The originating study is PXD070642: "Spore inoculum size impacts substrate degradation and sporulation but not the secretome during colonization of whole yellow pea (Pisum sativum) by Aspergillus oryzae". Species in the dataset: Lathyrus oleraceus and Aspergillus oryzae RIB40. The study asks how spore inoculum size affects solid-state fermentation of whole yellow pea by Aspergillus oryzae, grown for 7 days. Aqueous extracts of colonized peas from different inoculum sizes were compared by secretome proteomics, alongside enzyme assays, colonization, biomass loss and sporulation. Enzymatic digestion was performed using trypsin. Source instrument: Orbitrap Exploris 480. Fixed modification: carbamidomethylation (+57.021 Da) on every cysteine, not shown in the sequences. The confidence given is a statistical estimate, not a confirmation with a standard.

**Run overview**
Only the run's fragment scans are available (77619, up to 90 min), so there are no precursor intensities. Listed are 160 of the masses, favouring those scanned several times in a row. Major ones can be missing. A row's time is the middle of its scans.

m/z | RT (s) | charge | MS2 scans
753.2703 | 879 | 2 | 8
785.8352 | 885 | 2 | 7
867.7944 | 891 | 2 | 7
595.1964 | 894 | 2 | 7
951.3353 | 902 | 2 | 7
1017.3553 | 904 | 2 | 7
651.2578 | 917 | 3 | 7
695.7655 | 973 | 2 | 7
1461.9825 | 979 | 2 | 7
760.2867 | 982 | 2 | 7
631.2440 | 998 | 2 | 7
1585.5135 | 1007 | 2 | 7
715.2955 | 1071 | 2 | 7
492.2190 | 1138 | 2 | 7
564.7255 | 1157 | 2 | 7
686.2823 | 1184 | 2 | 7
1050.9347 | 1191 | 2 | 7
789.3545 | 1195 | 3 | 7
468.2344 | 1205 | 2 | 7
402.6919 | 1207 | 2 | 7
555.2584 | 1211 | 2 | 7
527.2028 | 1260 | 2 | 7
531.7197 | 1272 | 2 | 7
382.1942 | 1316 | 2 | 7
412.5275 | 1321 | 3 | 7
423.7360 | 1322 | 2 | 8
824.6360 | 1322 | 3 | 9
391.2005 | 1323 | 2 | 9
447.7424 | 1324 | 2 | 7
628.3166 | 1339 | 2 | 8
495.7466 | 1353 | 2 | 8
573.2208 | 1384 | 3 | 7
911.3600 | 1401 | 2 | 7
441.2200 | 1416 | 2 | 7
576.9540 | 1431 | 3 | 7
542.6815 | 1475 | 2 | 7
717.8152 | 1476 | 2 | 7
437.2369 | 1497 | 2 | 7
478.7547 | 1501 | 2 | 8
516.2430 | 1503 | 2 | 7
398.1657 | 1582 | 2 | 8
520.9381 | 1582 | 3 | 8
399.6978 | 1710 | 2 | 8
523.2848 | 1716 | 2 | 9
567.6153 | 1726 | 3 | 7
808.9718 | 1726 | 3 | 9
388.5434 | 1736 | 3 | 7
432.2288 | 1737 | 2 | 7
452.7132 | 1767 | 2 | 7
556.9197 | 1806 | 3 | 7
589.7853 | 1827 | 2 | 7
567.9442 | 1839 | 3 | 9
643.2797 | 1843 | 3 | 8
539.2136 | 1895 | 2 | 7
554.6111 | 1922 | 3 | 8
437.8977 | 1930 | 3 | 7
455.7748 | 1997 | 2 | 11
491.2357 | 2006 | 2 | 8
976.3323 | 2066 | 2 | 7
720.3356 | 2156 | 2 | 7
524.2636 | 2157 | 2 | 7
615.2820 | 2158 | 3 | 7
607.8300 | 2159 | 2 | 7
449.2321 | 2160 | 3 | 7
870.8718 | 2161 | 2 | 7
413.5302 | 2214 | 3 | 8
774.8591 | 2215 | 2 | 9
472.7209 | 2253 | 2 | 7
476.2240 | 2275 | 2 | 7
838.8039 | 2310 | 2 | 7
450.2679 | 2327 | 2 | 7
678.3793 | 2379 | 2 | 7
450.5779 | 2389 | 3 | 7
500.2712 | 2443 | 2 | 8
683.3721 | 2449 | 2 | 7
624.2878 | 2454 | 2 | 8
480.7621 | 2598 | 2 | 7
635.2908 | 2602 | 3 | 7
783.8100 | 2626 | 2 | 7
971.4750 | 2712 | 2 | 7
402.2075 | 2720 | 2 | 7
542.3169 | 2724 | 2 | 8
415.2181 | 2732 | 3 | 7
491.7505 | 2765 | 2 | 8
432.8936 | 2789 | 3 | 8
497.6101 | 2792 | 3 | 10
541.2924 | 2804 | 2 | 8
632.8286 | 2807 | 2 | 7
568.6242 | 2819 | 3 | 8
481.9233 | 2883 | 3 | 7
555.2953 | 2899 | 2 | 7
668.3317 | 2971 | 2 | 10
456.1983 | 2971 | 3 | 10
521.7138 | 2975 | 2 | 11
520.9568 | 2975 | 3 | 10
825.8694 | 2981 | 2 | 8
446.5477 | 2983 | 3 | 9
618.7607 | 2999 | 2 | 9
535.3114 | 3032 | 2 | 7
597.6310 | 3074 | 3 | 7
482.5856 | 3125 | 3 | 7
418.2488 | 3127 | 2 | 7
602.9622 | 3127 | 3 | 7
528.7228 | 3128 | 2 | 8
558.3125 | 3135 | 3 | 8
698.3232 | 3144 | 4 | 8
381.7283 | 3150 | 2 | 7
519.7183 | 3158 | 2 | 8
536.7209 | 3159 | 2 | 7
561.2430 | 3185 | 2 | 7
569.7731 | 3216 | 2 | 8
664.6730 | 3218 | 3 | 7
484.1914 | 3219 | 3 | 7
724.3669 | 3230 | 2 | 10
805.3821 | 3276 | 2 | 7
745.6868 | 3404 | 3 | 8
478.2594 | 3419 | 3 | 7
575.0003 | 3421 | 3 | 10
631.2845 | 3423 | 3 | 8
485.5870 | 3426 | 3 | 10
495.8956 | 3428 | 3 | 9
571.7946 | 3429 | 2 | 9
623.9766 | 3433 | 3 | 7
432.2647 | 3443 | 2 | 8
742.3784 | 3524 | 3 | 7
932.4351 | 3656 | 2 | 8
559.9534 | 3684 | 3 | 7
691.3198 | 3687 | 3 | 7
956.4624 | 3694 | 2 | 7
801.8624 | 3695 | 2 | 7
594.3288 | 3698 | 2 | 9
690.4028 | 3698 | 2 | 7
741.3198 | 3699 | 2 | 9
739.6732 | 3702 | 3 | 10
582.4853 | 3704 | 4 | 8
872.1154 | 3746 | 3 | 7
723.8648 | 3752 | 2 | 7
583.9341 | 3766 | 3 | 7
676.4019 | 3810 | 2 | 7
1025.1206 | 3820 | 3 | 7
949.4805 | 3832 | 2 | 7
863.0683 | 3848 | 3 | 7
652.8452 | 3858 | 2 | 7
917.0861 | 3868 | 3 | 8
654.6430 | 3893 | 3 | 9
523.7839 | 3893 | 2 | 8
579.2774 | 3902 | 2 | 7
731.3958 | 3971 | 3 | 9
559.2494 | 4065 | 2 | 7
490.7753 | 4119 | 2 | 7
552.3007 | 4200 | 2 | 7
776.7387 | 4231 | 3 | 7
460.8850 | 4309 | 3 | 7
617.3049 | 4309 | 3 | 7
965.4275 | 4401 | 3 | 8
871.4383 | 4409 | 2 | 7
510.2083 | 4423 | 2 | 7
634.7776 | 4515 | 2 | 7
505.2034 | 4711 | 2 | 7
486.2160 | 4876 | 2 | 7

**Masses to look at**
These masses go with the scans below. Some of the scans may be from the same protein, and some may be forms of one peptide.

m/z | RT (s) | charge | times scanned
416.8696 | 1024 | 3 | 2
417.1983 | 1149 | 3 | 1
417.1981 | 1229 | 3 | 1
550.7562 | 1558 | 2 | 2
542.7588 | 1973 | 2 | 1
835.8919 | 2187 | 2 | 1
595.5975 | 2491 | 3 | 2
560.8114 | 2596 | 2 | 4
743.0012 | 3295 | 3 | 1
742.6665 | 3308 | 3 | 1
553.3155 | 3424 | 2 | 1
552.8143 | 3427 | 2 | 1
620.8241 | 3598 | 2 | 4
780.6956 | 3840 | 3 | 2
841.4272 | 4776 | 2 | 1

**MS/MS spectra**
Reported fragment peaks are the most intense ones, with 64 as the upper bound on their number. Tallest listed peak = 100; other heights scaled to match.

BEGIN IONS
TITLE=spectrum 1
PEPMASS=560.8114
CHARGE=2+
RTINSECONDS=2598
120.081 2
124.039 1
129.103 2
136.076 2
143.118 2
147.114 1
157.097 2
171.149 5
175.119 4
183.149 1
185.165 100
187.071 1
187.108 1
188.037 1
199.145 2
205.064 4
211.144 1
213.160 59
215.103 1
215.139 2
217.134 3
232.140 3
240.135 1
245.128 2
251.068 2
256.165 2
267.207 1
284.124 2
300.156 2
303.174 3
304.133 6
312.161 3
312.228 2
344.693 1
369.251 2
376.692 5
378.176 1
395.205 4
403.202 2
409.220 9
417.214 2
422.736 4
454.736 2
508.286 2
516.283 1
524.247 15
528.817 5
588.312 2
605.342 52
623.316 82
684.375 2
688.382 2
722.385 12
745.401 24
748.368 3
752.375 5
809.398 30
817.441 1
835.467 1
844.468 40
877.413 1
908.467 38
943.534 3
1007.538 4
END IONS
Candidate: IVVGM(ox)PIYGR
Confidence: very high
Protein: chitinase (AO090003000680, Q2UKT7)
Matched peaks: 129.103 (int(VG-CO)); 136.076 (imm Y); 157.097 (int(VG)); 171.149 (int(VV-CO)); 175.119 (y1); 183.149 (int(PI-CO)); 185.165 (a2); 199.145 (int(VV)); 205.064 (int(GM(ox))); 211.144 (int(PI)); 213.160 (b2); 232.140 (y2); 256.165 (int(VVG)); 303.174 (y5^2); 304.133 (int(VGM(ox))); 312.228 (b3); 344.693 (y6-CH4SO^2); 369.251 (b4); 376.692 (y6^2); 378.176 (y3-NH3); 395.205 (y3); 403.202 (int(VVGM(ox))); 422.736 (y8-CH4SO^2); 454.736 (y8^2); 508.286 (y4); 516.283 (b5); 528.817 (precursor-CH4SO^2); 588.312 (y5-NH3); 605.342 (y5); 688.382 (y6-CH4SO); 745.401 (y7-CH4SO); 752.375 (y6); 809.398 (y7); 844.468 (y8-CH4SO); 908.467 (y8); 943.534 (y9-CH4SO); 1007.538 (y9)

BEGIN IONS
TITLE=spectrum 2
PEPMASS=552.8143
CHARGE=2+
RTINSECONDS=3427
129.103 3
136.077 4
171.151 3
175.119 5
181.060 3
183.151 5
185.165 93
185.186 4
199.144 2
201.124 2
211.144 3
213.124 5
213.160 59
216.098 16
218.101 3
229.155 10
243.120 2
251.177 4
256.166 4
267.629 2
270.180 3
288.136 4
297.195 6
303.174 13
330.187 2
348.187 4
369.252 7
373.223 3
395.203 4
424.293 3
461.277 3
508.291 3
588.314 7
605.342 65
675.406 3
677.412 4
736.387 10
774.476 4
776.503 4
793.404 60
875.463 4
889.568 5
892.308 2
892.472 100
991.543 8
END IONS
Against scan 1, this peptide measures about 15.99 Da lighter. Shared peaks include that scan's b2, b4, y1, y3, y4, y5 and y5^2. Moved by the same mass: scan 1's y6 to 736.387, y7 to 793.404, y8 to 892.472, y9 to 991.543.
Candidate: IVVGMPIYGR
Confidence: very high
Protein: chitinase (AO090003000680, Q2UKT7)
Matched peaks: 136.077 (imm Y); 171.151 (int(VV-CO)); 175.119 (y1); 183.151 (int(PI-CO)); 185.165 (a2); 199.144 (int(VV)); 211.144 (int(PI)); 213.160 (b2); 256.166 (int(VVG)); 288.136 (int(VGM)); 303.174 (y5^2); 369.252 (b4); 395.203 (y3); 508.291 (y4); 588.314 (y5-NH3); 605.342 (y5); 736.387 (y6); 793.404 (y7); 892.472 (y8); 991.543 (y9)

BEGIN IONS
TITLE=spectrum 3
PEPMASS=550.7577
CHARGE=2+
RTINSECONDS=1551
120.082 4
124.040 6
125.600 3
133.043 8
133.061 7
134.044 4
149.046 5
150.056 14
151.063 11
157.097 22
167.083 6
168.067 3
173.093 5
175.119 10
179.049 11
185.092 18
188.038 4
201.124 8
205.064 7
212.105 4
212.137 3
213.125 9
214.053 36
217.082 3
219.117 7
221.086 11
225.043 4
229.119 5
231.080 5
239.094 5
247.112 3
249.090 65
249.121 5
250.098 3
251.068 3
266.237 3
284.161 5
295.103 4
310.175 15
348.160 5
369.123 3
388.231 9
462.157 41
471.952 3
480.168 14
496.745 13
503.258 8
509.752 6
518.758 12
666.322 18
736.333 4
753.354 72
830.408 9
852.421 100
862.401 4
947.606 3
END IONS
Candidate: TM(ox)VSYDNVR
Confidence: very high
Protein: chitinase (AO090003000680, Q2UKT7)
Matched peaks: 175.119 (y1); 185.092 (b2-CH4SO); 219.117 (int(M(ox)V-CO)); 231.080 (b2-H2O); 247.112 (int(M(ox)V)); 249.090 (b2); 284.161 (b3-CH4SO); 348.160 (b3); 388.231 (y3); 503.258 (y4); 518.758 (precursor-CH4SO^2); 666.322 (y5); 736.333 (y6-NH3); 753.354 (y6); 852.421 (y7); 862.401 (b8-CH4SO)

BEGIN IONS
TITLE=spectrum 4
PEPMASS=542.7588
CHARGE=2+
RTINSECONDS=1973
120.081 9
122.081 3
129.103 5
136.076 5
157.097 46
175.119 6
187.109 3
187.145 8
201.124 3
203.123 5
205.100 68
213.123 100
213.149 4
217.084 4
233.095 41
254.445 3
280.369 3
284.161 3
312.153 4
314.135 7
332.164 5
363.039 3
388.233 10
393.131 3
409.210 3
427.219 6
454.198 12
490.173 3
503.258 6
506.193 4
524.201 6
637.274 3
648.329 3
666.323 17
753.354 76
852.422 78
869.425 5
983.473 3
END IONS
Against scan 3, the neutral mass is about 16.00 Da lighter. Recurring here: that scan's y1, y3, y4, y5, y6 and y7. Shifted by that mass: scan 3's b2 to 233.095, b3 to 332.164.
Candidate: TMVSYDNVR
Confidence: very high
Protein: chitinase (AO090003000680, Q2UKT7)
Matched peaks: 136.076 (imm Y); 175.119 (y1); 187.109 (int(VS)); 205.100 (a2); 233.095 (b2); 332.164 (b3); 388.233 (y3); 503.258 (y4); 666.323 (y5); 753.354 (y6); 852.422 (y7)

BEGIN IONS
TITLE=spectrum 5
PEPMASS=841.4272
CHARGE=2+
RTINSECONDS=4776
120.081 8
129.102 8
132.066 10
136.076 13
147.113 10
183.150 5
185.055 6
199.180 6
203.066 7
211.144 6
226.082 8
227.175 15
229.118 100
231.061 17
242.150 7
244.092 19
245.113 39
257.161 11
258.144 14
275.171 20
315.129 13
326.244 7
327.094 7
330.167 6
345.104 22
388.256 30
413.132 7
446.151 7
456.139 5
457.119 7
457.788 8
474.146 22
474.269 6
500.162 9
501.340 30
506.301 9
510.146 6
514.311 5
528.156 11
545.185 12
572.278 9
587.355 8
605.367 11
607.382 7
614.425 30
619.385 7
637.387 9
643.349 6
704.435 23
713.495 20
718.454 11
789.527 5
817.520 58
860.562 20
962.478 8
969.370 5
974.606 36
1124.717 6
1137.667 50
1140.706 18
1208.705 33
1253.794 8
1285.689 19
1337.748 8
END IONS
Candidate: DDNEAYNFVLLLQK
Confidence: very high
Protein: chitinase (AO090003000680, Q2UKT7)
Matched peaks: 120.081 (imm F); 129.102 (y1-H2O); 136.076 (imm Y); 147.113 (y1); 199.180 (int(LL-CO)); 203.066 (a2); 226.082 (int(NE-H2O)); 227.175 (int(LL)); 231.061 (b2); 242.150 (int(LQ)); 244.092 (int(NE)); 257.161 (y2-H2O); 258.144 (y2-NH3); 275.171 (y2); 315.129 (int(NEA)); 326.244 (int(VLL)); 327.094 (b3-H2O); 345.104 (b3); 388.256 (y3); 446.151 (a4); 456.139 (b4-H2O); 457.119 (b4-NH3); 474.146 (b4); 474.269 (int(NFVL)); 501.340 (y4); 528.156 (b5-NH3); 545.185 (b5); 614.425 (y5); 713.495 (y6); 860.562 (y7); 974.606 (y8); 1137.667 (y9); 1208.705 (y10); 1337.748 (y11)

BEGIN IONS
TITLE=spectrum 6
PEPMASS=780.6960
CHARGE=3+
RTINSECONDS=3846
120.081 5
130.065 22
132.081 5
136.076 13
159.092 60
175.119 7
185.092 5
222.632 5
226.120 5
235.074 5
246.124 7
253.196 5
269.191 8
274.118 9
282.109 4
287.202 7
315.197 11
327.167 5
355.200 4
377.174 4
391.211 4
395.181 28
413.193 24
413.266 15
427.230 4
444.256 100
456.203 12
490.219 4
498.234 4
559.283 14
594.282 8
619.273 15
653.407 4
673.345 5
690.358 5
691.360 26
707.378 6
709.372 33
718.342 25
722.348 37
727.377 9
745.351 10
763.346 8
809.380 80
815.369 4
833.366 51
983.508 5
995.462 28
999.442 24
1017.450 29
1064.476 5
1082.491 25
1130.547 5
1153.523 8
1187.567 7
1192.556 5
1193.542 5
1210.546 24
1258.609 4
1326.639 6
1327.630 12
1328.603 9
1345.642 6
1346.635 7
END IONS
Candidate: PGATEYVDPSIGASWSYDPATR
Confidence: very high
Protein: chitinase (AO090003000680, Q2UKT7)
Matched peaks: 136.076 (imm Y); 159.092 (imm W); 175.119 (y1); 185.092 (int(PS)); 222.632 (y4^2); 226.120 (b3); 246.124 (int(SW-CO)); 274.118 (int(SW)); 327.167 (b4); 355.200 (int(PSIG)); 427.230 (y4-NH3); 444.256 (y4); 456.203 (b5); 498.234 (y8^2); 559.283 (y5); 619.273 (b6); 718.342 (b7); 722.348 (y6); 745.351 (y14-H2O^2); 809.380 (y7); 815.369 (b8-H2O); 833.366 (b8); 995.462 (y8); 999.442 (b10-H2O); 1017.450 (b10); 1064.476 (y9-H2O); 1082.491 (y9); 1130.547 (b11); 1153.523 (y10); 1187.567 (b12); 1192.556 (y11-H2O); 1193.542 (y11-NH3); 1210.546 (y11); 1258.609 (b13); 1327.630 (b14-H2O); 1345.642 (b14); 1346.635 (b14 13C)

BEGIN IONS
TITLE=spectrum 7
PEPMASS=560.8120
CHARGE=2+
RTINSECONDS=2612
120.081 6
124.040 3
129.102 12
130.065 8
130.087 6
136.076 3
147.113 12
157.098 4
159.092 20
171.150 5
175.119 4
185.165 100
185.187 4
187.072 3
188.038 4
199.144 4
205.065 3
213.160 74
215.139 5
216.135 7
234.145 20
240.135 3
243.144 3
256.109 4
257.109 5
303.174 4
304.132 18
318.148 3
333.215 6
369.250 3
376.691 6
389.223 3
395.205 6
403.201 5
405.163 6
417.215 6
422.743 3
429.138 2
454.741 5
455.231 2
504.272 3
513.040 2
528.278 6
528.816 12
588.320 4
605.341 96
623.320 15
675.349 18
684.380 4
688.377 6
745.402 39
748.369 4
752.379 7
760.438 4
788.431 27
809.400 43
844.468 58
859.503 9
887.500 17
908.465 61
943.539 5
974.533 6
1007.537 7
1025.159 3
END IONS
Same precursor as scan 1 and at about the same time. Shared peaks include scan 1's y5, y5^2, y6, y6^2, y7, y8, y8^2 and y9.
Candidate: IVVGM(ox)PIYGR
Confidence: very high
Protein: chitinase (AO090003000680, Q2UKT7)
Matched peaks: 129.102 (int(VG-CO)); 136.076 (imm Y); 157.098 (int(VG)); 171.150 (int(VV-CO)); 175.119 (y1); 185.165 (a2); 199.144 (int(VV)); 205.065 (int(GM(ox))); 213.160 (b2); 303.174 (y5^2); 304.132 (int(VGM(ox))); 369.250 (b4); 376.691 (y6^2); 395.205 (y3); 403.201 (int(VVGM(ox))); 454.741 (y8^2); 504.272 (y9^2); 528.816 (precursor-CH4SO^2); 588.320 (y5-NH3); 605.341 (y5); 688.377 (y6-CH4SO); 745.402 (y7-CH4SO); 752.379 (y6); 809.400 (y7); 844.468 (y8-CH4SO); 908.465 (y8); 943.539 (y9-CH4SO); 1007.537 (y9)

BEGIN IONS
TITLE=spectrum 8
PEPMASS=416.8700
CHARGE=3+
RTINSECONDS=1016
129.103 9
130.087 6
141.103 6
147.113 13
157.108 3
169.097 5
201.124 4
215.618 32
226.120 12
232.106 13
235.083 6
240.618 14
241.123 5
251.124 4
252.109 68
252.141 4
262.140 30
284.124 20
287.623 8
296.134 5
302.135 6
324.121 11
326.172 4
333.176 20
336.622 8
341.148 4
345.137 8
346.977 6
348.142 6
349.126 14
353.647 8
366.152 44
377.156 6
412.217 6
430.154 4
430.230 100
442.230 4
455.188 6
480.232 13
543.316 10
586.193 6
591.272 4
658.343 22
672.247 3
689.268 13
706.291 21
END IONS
Candidate: NHNPQDLPADK
Confidence: very high
Protein: chitinase (AO090003000680, Q2UKT7)
Matched peaks: 129.103 (y1-H2O); 130.087 (y1-NH3); 141.103 (int(PA-CO)); 147.113 (y1); 169.097 (int(PA)); 215.618 (y4^2); 226.120 (int(PQ)); 232.106 (b4^2); 235.083 (b2-NH3); 252.109 (b2); 262.140 (y2); 284.124 (int(PAD)); 287.623 (b5-NH3^2); 296.134 (b5^2); 326.172 (int(DLP)); 333.176 (y3); 341.148 (int(PQD)); 345.137 (b6-NH3^2); 348.142 (b3-H2O); 349.126 (b3-NH3); 353.647 (b6^2); 366.152 (b3); 412.217 (y4-H2O); 430.230 (y4); 442.230 (y8^2); 455.188 (int(NPQD)); 543.316 (y5); 591.272 (b5); 658.343 (y6); 689.268 (b6-NH3); 706.291 (b6)

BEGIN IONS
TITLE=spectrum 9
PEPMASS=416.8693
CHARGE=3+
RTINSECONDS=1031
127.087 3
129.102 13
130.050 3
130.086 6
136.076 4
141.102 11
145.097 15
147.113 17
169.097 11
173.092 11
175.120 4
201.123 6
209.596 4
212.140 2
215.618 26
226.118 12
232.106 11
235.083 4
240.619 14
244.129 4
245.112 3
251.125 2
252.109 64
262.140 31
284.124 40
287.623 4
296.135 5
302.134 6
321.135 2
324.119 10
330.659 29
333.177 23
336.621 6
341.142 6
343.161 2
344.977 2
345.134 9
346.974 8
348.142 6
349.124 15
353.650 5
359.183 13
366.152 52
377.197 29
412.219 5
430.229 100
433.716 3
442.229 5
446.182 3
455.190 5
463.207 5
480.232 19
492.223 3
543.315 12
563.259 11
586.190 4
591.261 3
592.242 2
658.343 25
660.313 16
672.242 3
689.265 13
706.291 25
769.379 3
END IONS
The same precursor as scan 8 and at about the same time. Recurring here: that scan's y1, y2, y3, y4, y4^2, y5, y6 and y8^2.
Candidate: NHNPQDLPADK
Confidence: very high
Protein: chitinase (AO090003000680, Q2UKT7)
Matched peaks: 129.102 (y1-H2O); 130.086 (y1-NH3); 141.102 (int(PA-CO)); 147.113 (y1); 169.097 (int(PA)); 215.618 (y4^2); 226.118 (int(PQ)); 232.106 (b4^2); 235.083 (b2-NH3); 244.129 (y2-H2O); 245.112 (y2-NH3); 252.109 (b2); 262.140 (y2); 284.124 (int(PAD)); 287.623 (b5-NH3^2); 296.135 (b5^2); 333.177 (y3); 345.134 (b6-NH3^2); 348.142 (b3-H2O); 349.124 (b3-NH3); 353.650 (b6^2); 366.152 (b3); 412.219 (y4-H2O); 430.229 (y4); 433.716 (y8-NH3^2); 442.229 (y8^2); 446.182 (b4-NH3); 455.190 (int(NPQD)); 463.207 (b4); 543.315 (y5); 591.261 (b5); 658.343 (y6); 689.265 (b6-NH3); 706.291 (b6); 769.379 (y7-NH3)

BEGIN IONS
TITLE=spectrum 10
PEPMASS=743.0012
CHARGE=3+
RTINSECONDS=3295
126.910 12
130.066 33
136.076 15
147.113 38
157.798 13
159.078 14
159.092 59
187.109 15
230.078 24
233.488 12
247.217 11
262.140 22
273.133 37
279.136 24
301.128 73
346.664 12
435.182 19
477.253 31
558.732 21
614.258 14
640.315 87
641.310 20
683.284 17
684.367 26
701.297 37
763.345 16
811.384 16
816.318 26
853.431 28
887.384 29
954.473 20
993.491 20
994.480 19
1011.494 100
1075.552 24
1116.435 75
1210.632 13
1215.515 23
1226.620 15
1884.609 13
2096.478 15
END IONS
Candidate: HYPTDSWNDVGTNVYGCIK selected as M+1
Confidence: very high
Protein: chitinase (AO090003000680, Q2UKT7)
Matched peaks: 136.076 (imm Y); 147.113 (y1); 159.078 (int(GT)); 159.092 (imm W); 230.078 (int(ND)); 273.133 (a2); 301.128 (b2); 435.182 (b7-H2O^2); 477.253 (y4); 558.732 (b9^2); 614.258 (b5); 640.315 (y5); 683.284 (b6-H2O); 701.297 (b6); 763.345 (y13^2); 853.431 (y7); 887.384 (b7); 954.473 (y8); 993.491 (y9-H2O); 994.480 (y9-NH3); 1011.494 (y9); 1116.435 (b9); 1215.515 (b10)

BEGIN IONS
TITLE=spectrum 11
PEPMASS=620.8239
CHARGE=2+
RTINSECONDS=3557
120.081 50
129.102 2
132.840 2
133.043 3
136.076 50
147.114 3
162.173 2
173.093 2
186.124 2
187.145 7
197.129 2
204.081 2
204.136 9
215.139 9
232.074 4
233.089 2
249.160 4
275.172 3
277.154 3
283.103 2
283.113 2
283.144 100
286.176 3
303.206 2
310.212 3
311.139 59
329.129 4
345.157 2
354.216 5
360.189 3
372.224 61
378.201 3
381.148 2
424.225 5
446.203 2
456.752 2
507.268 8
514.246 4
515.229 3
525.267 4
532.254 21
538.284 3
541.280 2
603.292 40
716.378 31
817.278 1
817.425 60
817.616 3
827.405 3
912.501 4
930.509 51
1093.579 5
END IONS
Candidate: FYLTIACPAGK
Confidence: very high
Protein: chitinase (AO090003000680, Q2UKT7)
Matched peaks: 120.081 (imm F); 129.102 (y1-H2O); 133.043 (imm C(cam)); 136.076 (imm Y); 147.114 (y1); 186.124 (y2-H2O); 187.145 (int(LT-CO)); 197.129 (int(LT-H2O)); 204.081 (int(AC-CO)); 204.136 (y2); 215.139 (int(LT)); 232.074 (int(AC)); 249.160 (int(YL-CO)); 275.172 (y3); 277.154 (int(YL)); 283.144 (a2); 286.176 (int(TIA)); 311.139 (b2); 329.129 (int(ACP)); 345.157 (int(IAC)); 354.216 (y4-H2O); 372.224 (y4); 378.201 (int(YLT)); 424.225 (b3); 456.752 (y9-H2O^2); 507.268 (b4-H2O); 515.229 (y5-NH3); 525.267 (b4); 532.254 (y5); 538.284 (y10-H2O^2); 603.292 (y6); 716.378 (y7); 817.425 (y8); 912.501 (y9-H2O); 930.509 (y9); 1093.579 (y10)

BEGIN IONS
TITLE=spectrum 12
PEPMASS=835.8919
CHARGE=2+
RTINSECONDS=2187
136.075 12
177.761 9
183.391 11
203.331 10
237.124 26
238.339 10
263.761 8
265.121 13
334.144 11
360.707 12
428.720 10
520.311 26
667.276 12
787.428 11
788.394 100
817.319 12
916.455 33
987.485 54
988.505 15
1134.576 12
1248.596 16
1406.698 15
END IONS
Candidate: TYSANFAQPASTEAGR
Confidence: high
Protein: chitinase (AO090003000680, Q2UKT7)
Matched peaks: 136.075 (imm Y); 237.124 (a2); 265.121 (b2); 334.144 (b3-H2O); 667.276 (b6-NH3); 788.394 (y8); 916.455 (y9); 987.485 (y10); 1134.576 (y11); 1248.596 (y12); 1406.698 (y14)

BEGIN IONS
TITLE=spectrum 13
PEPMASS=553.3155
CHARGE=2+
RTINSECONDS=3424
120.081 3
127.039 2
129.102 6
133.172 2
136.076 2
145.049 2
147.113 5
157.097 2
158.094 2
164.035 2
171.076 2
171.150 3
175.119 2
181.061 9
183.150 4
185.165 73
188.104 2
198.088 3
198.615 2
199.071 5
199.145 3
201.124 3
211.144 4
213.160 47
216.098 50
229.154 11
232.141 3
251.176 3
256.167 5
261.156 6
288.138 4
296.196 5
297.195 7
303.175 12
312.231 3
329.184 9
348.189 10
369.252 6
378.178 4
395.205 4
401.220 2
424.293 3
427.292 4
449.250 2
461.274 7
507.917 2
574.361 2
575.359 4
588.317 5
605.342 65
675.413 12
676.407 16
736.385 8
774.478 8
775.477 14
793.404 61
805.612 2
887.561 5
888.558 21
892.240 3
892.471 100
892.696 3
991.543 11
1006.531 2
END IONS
Candidate: IVVGMPIYGR selected as M+1
Confidence: very high
Protein: chitinase (AO090003000680, Q2UKT7)
Matched peaks: 129.102 (int(VG-CO)); 136.076 (imm Y); 157.097 (int(VG)); 158.094 (y1-NH3); 171.150 (int(VV-CO)); 175.119 (y1); 183.150 (int(PI-CO)); 185.165 (a2); 199.145 (int(VV)); 211.144 (int(PI)); 213.160 (b2); 232.141 (y2); 256.167 (int(VVG)); 288.138 (int(VGM)); 303.175 (y5^2); 312.231 (b3); 369.252 (b4); 378.178 (y3-NH3); 395.205 (y3); 588.317 (y5-NH3); 605.342 (y5); 736.385 (y6); 793.404 (y7); 892.471 (y8); 991.543 (y9)

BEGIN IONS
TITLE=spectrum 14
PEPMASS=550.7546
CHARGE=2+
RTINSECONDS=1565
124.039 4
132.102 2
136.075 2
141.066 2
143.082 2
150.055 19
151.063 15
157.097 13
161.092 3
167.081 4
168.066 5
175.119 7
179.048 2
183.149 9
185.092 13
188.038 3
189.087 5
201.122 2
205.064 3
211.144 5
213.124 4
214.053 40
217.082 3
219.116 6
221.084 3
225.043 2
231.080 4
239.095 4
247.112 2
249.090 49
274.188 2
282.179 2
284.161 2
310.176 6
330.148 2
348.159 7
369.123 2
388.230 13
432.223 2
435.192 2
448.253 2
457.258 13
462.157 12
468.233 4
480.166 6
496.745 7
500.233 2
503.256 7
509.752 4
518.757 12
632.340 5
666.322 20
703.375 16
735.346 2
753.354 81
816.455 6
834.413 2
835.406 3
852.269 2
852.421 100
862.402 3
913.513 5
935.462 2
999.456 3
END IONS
The same precursor as scan 3 and at about the same time. Shared peaks include that scan's b2, b3, y1, y3, y4, y5, y6 and y7.
Candidate: TM(ox)VSYDNVR
Confidence: very high
Protein: chitinase (AO090003000680, Q2UKT7)
Matched peaks: 136.075 (imm Y); 175.119 (y1); 185.092 (b2-CH4SO); 219.116 (int(M(ox)V-CO)); 231.080 (b2-H2O); 247.112 (int(M(ox)V)); 249.090 (b2); 274.188 (y2); 284.161 (b3-CH4SO); 330.148 (b3-H2O); 348.159 (b3); 388.230 (y3); 435.192 (b4); 468.233 (y8-CH4SO^2); 500.233 (y8^2); 503.256 (y4); 518.757 (precursor-CH4SO^2); 666.322 (y5); 735.346 (y6-H2O); 753.354 (y6); 834.413 (y7-H2O); 852.421 (y7); 935.462 (y8-CH4SO); 999.456 (y8)

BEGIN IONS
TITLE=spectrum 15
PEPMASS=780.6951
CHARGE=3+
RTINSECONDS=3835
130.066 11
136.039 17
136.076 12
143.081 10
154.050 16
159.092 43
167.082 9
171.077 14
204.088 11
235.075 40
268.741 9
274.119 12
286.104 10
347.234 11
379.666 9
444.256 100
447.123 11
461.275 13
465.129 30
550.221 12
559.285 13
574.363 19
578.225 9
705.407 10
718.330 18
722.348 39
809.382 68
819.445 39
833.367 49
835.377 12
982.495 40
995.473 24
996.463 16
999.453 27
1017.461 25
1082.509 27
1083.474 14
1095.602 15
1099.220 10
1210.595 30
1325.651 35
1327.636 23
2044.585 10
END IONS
Same precursor as scan 6 and at about the same time. The peaks in common include that scan's b8, b10, y4, y5, y6, y7, y8 and y9.
Candidate: PGATEYVDPSIGASWSYDPATR
Confidence: high
Protein: chitinase (AO090003000680, Q2UKT7)
Matched peaks: 136.076 (imm Y); 159.092 (imm W); 274.119 (int(SW)); 444.256 (y4); 559.285 (y5); 718.330 (b7); 722.348 (y6); 809.382 (y7); 833.367 (b8); 995.473 (y8); 999.453 (b10-H2O); 1017.461 (b10); 1082.509 (y9); 1327.636 (b14-H2O)

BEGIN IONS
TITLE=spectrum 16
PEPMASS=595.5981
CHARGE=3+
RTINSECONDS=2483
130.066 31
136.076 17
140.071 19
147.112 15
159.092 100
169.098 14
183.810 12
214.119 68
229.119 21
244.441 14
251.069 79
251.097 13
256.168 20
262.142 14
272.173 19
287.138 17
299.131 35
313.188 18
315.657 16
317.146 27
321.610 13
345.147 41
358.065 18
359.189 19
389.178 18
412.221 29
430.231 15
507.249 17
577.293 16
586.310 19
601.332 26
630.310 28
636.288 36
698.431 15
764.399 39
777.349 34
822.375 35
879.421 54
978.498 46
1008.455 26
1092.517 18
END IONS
Candidate: HHGLAGGM(ox)WWETSGDK
Confidence: high
Protein: chitinase (AO090003000680, Q2UKT7)
Matched peaks: 147.112 (y1); 159.092 (imm W); 214.119 (b4-H2O^2); 262.142 (y2); 315.657 (b7^2); 389.178 (b8^2); 507.249 (y5); 630.310 (b7); 636.288 (y6); 777.349 (b8); 822.375 (y7); 1008.455 (y8)
Looks chimeric with: VNVDYTEVPR (2+), giving 272.173 (y2); 313.188 (b3); 601.332 (y5); 764.399 (y6); 879.421 (y7); 978.498 (y8)

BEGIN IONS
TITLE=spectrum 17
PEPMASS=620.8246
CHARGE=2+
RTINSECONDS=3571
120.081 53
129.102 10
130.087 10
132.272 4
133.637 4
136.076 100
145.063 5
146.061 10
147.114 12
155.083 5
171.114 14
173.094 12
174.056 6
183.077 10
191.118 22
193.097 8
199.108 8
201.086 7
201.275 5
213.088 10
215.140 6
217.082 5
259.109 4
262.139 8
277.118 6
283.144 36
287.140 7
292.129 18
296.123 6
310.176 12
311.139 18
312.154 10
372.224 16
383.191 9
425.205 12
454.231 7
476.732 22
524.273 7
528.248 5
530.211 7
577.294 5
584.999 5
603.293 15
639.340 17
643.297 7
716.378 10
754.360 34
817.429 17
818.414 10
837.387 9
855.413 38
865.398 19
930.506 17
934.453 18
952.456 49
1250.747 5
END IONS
The same precursor as scan 11 and at about the same time. Shared peaks include that scan's b2, y1, y4, y6, y7, y8 and y9.
Candidate: FYLTIACPAGK
Confidence: very high
Protein: chitinase (AO090003000680, Q2UKT7)
Matched peaks: 120.081 (imm F); 129.102 (y1-H2O); 130.087 (y1-NH3); 136.076 (imm Y); 147.114 (y1); 283.144 (a2); 311.139 (b2); 372.224 (y4); 603.293 (y6); 716.378 (y7); 817.429 (y8); 930.506 (y9)

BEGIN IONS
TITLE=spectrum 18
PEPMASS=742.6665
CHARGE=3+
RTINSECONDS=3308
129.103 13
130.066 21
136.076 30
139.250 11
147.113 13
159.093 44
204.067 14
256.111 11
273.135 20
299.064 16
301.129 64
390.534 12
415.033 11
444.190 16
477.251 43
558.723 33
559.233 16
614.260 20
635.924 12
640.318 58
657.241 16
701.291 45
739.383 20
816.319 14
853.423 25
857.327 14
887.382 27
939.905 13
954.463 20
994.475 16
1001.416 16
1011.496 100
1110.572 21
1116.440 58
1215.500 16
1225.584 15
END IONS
Candidate: HYPTDSWNDVGTNVYGCIK
Confidence: very high
Protein: chitinase (AO090003000680, Q2UKT7)
Matched peaks: 129.103 (y1-H2O); 136.076 (imm Y); 147.113 (y1); 159.093 (imm W); 273.135 (a2); 301.129 (b2); 444.190 (b7^2); 477.251 (y4); 558.723 (b9^2); 614.260 (b5); 640.318 (y5); 701.291 (b6); 739.383 (y6); 853.423 (y7); 887.382 (b7); 954.463 (y8); 994.475 (y9-NH3); 1001.416 (b8); 1011.496 (y9); 1110.572 (y10); 1116.440 (b9); 1215.500 (b10); 1225.584 (y11)

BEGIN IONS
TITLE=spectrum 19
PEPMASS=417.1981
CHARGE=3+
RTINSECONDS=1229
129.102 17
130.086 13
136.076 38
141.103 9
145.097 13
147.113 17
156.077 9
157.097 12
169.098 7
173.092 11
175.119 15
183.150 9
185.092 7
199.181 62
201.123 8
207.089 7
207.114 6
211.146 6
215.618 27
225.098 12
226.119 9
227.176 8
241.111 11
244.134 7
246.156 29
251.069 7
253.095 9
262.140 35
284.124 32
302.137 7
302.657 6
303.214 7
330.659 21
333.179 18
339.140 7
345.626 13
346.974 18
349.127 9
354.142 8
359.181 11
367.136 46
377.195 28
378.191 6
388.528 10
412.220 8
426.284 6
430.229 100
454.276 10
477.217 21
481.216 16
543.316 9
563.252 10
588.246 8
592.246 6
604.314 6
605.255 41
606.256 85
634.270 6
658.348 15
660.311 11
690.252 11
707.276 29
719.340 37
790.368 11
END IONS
Relative to scan 8, the neutral mass is about 0.98 Da heavier. Recurring here: that scan's y1, y2, y3, y4, y4^2, y5 and y6. Shifted by that mass, divided by the ion's charge: scan 8's b2 to 253.095, b3 to 367.136, b5 to 592.246, b6 to 707.276, b6^2 to 354.142.
Candidate: N(deam)HNPQDLPADK
Confidence: high
Competing matches: NHN(deam)PQDLPADK, very low
Protein: chitinase (AO090003000680, Q2UKT7)
Matched peaks (best match): 129.102 (y1-H2O); 130.086 (y1-NH3); 147.113 (y1); 215.618 (y4^2); 225.098 (a2); 253.095 (b2); 262.140 (y2); 284.124 (int(PAD)); 333.179 (y3); 339.140 (a3); 345.626 (b6-NH3^2); 349.127 (b3-H2O); 354.142 (b6^2); 367.136 (b3); 412.220 (y4-H2O); 430.229 (y4); 543.316 (y5); 592.246 (b5); 658.348 (y6); 690.252 (b6-NH3); 707.276 (b6)

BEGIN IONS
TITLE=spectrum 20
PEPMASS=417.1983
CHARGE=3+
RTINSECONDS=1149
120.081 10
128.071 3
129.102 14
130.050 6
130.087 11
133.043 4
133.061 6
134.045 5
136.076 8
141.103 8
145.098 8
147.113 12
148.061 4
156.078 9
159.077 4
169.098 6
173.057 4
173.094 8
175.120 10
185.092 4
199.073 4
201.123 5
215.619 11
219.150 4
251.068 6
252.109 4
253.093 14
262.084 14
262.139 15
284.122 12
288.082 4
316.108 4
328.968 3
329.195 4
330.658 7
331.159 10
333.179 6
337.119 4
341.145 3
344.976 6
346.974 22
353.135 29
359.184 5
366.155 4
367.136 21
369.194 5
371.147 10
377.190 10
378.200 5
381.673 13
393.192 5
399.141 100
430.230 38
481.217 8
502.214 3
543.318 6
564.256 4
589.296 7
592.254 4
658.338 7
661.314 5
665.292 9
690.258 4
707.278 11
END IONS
Same precursor as scan 19. Recurring here: scan 19's b6, y1, y2, y3, y4, y4^2, y5 and y6.
Candidate: N(deam)HNPQDLPADK
Confidence: high
Competing matches: NHN(deam)PQDLPADK, very low
Protein: chitinase (AO090003000680, Q2UKT7)
Matched peaks (best match): 129.102 (y1-H2O); 130.087 (y1-NH3); 147.113 (y1); 215.619 (y4^2); 253.093 (b2); 262.139 (y2); 284.122 (int(PAD)); 333.179 (y3); 341.145 (int(PQD)); 367.136 (b3); 430.230 (y4); 543.318 (y5); 564.256 (a5); 592.254 (b5); 658.338 (y6); 690.258 (b6-NH3); 707.278 (b6)

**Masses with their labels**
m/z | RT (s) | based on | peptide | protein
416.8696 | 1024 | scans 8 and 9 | NHNPQDLPADK | chitinase (Q2UKT7)
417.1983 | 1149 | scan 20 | N(deam)HNPQDLPADK (site uncertain) | chitinase (Q2UKT7)
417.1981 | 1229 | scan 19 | N(deam)HNPQDLPADK (site uncertain) | chitinase (Q2UKT7)
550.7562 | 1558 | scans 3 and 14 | TM(ox)VSYDNVR | chitinase (Q2UKT7)
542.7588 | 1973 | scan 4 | TMVSYDNVR | chitinase (Q2UKT7)
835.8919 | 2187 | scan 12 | TYSANFAQPASTEAGR | chitinase (Q2UKT7)
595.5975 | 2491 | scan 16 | HHGLAGGM(ox)WWETSGDK | chitinase (Q2UKT7)
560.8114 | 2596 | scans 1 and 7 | IVVGM(ox)PIYGR | chitinase (Q2UKT7)
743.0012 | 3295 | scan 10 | HYPTDSWNDVGTNVYGCIK selected as M+1 | chitinase (Q2UKT7)
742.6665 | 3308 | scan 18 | HYPTDSWNDVGTNVYGCIK | chitinase (Q2UKT7)
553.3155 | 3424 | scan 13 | IVVGMPIYGR selected as M+1 | chitinase (Q2UKT7)
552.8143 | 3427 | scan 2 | IVVGMPIYGR | chitinase (Q2UKT7)
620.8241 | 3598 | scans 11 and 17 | FYLTIACPAGK | chitinase (Q2UKT7)
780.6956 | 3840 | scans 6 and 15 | PGATEYVDPSIGASWSYDPATR | chitinase (Q2UKT7)
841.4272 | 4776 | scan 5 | DDNEAYNFVLLLQK | chitinase (Q2UKT7)

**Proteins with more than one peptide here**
- Scans 1, 2, 3, 4, 5, 6, 7, 8, 9, 10, 11, 12, 13, 14, 15, 16, 17, 18, 19 and 20: 9 peptides of chitinase (AO090003000680, Q2UKT7). These scans cover residues 58-68, 98-116, 138-153, 199-212, 227-237, 308-317, 350-380 and 391-406 of its 454 residues.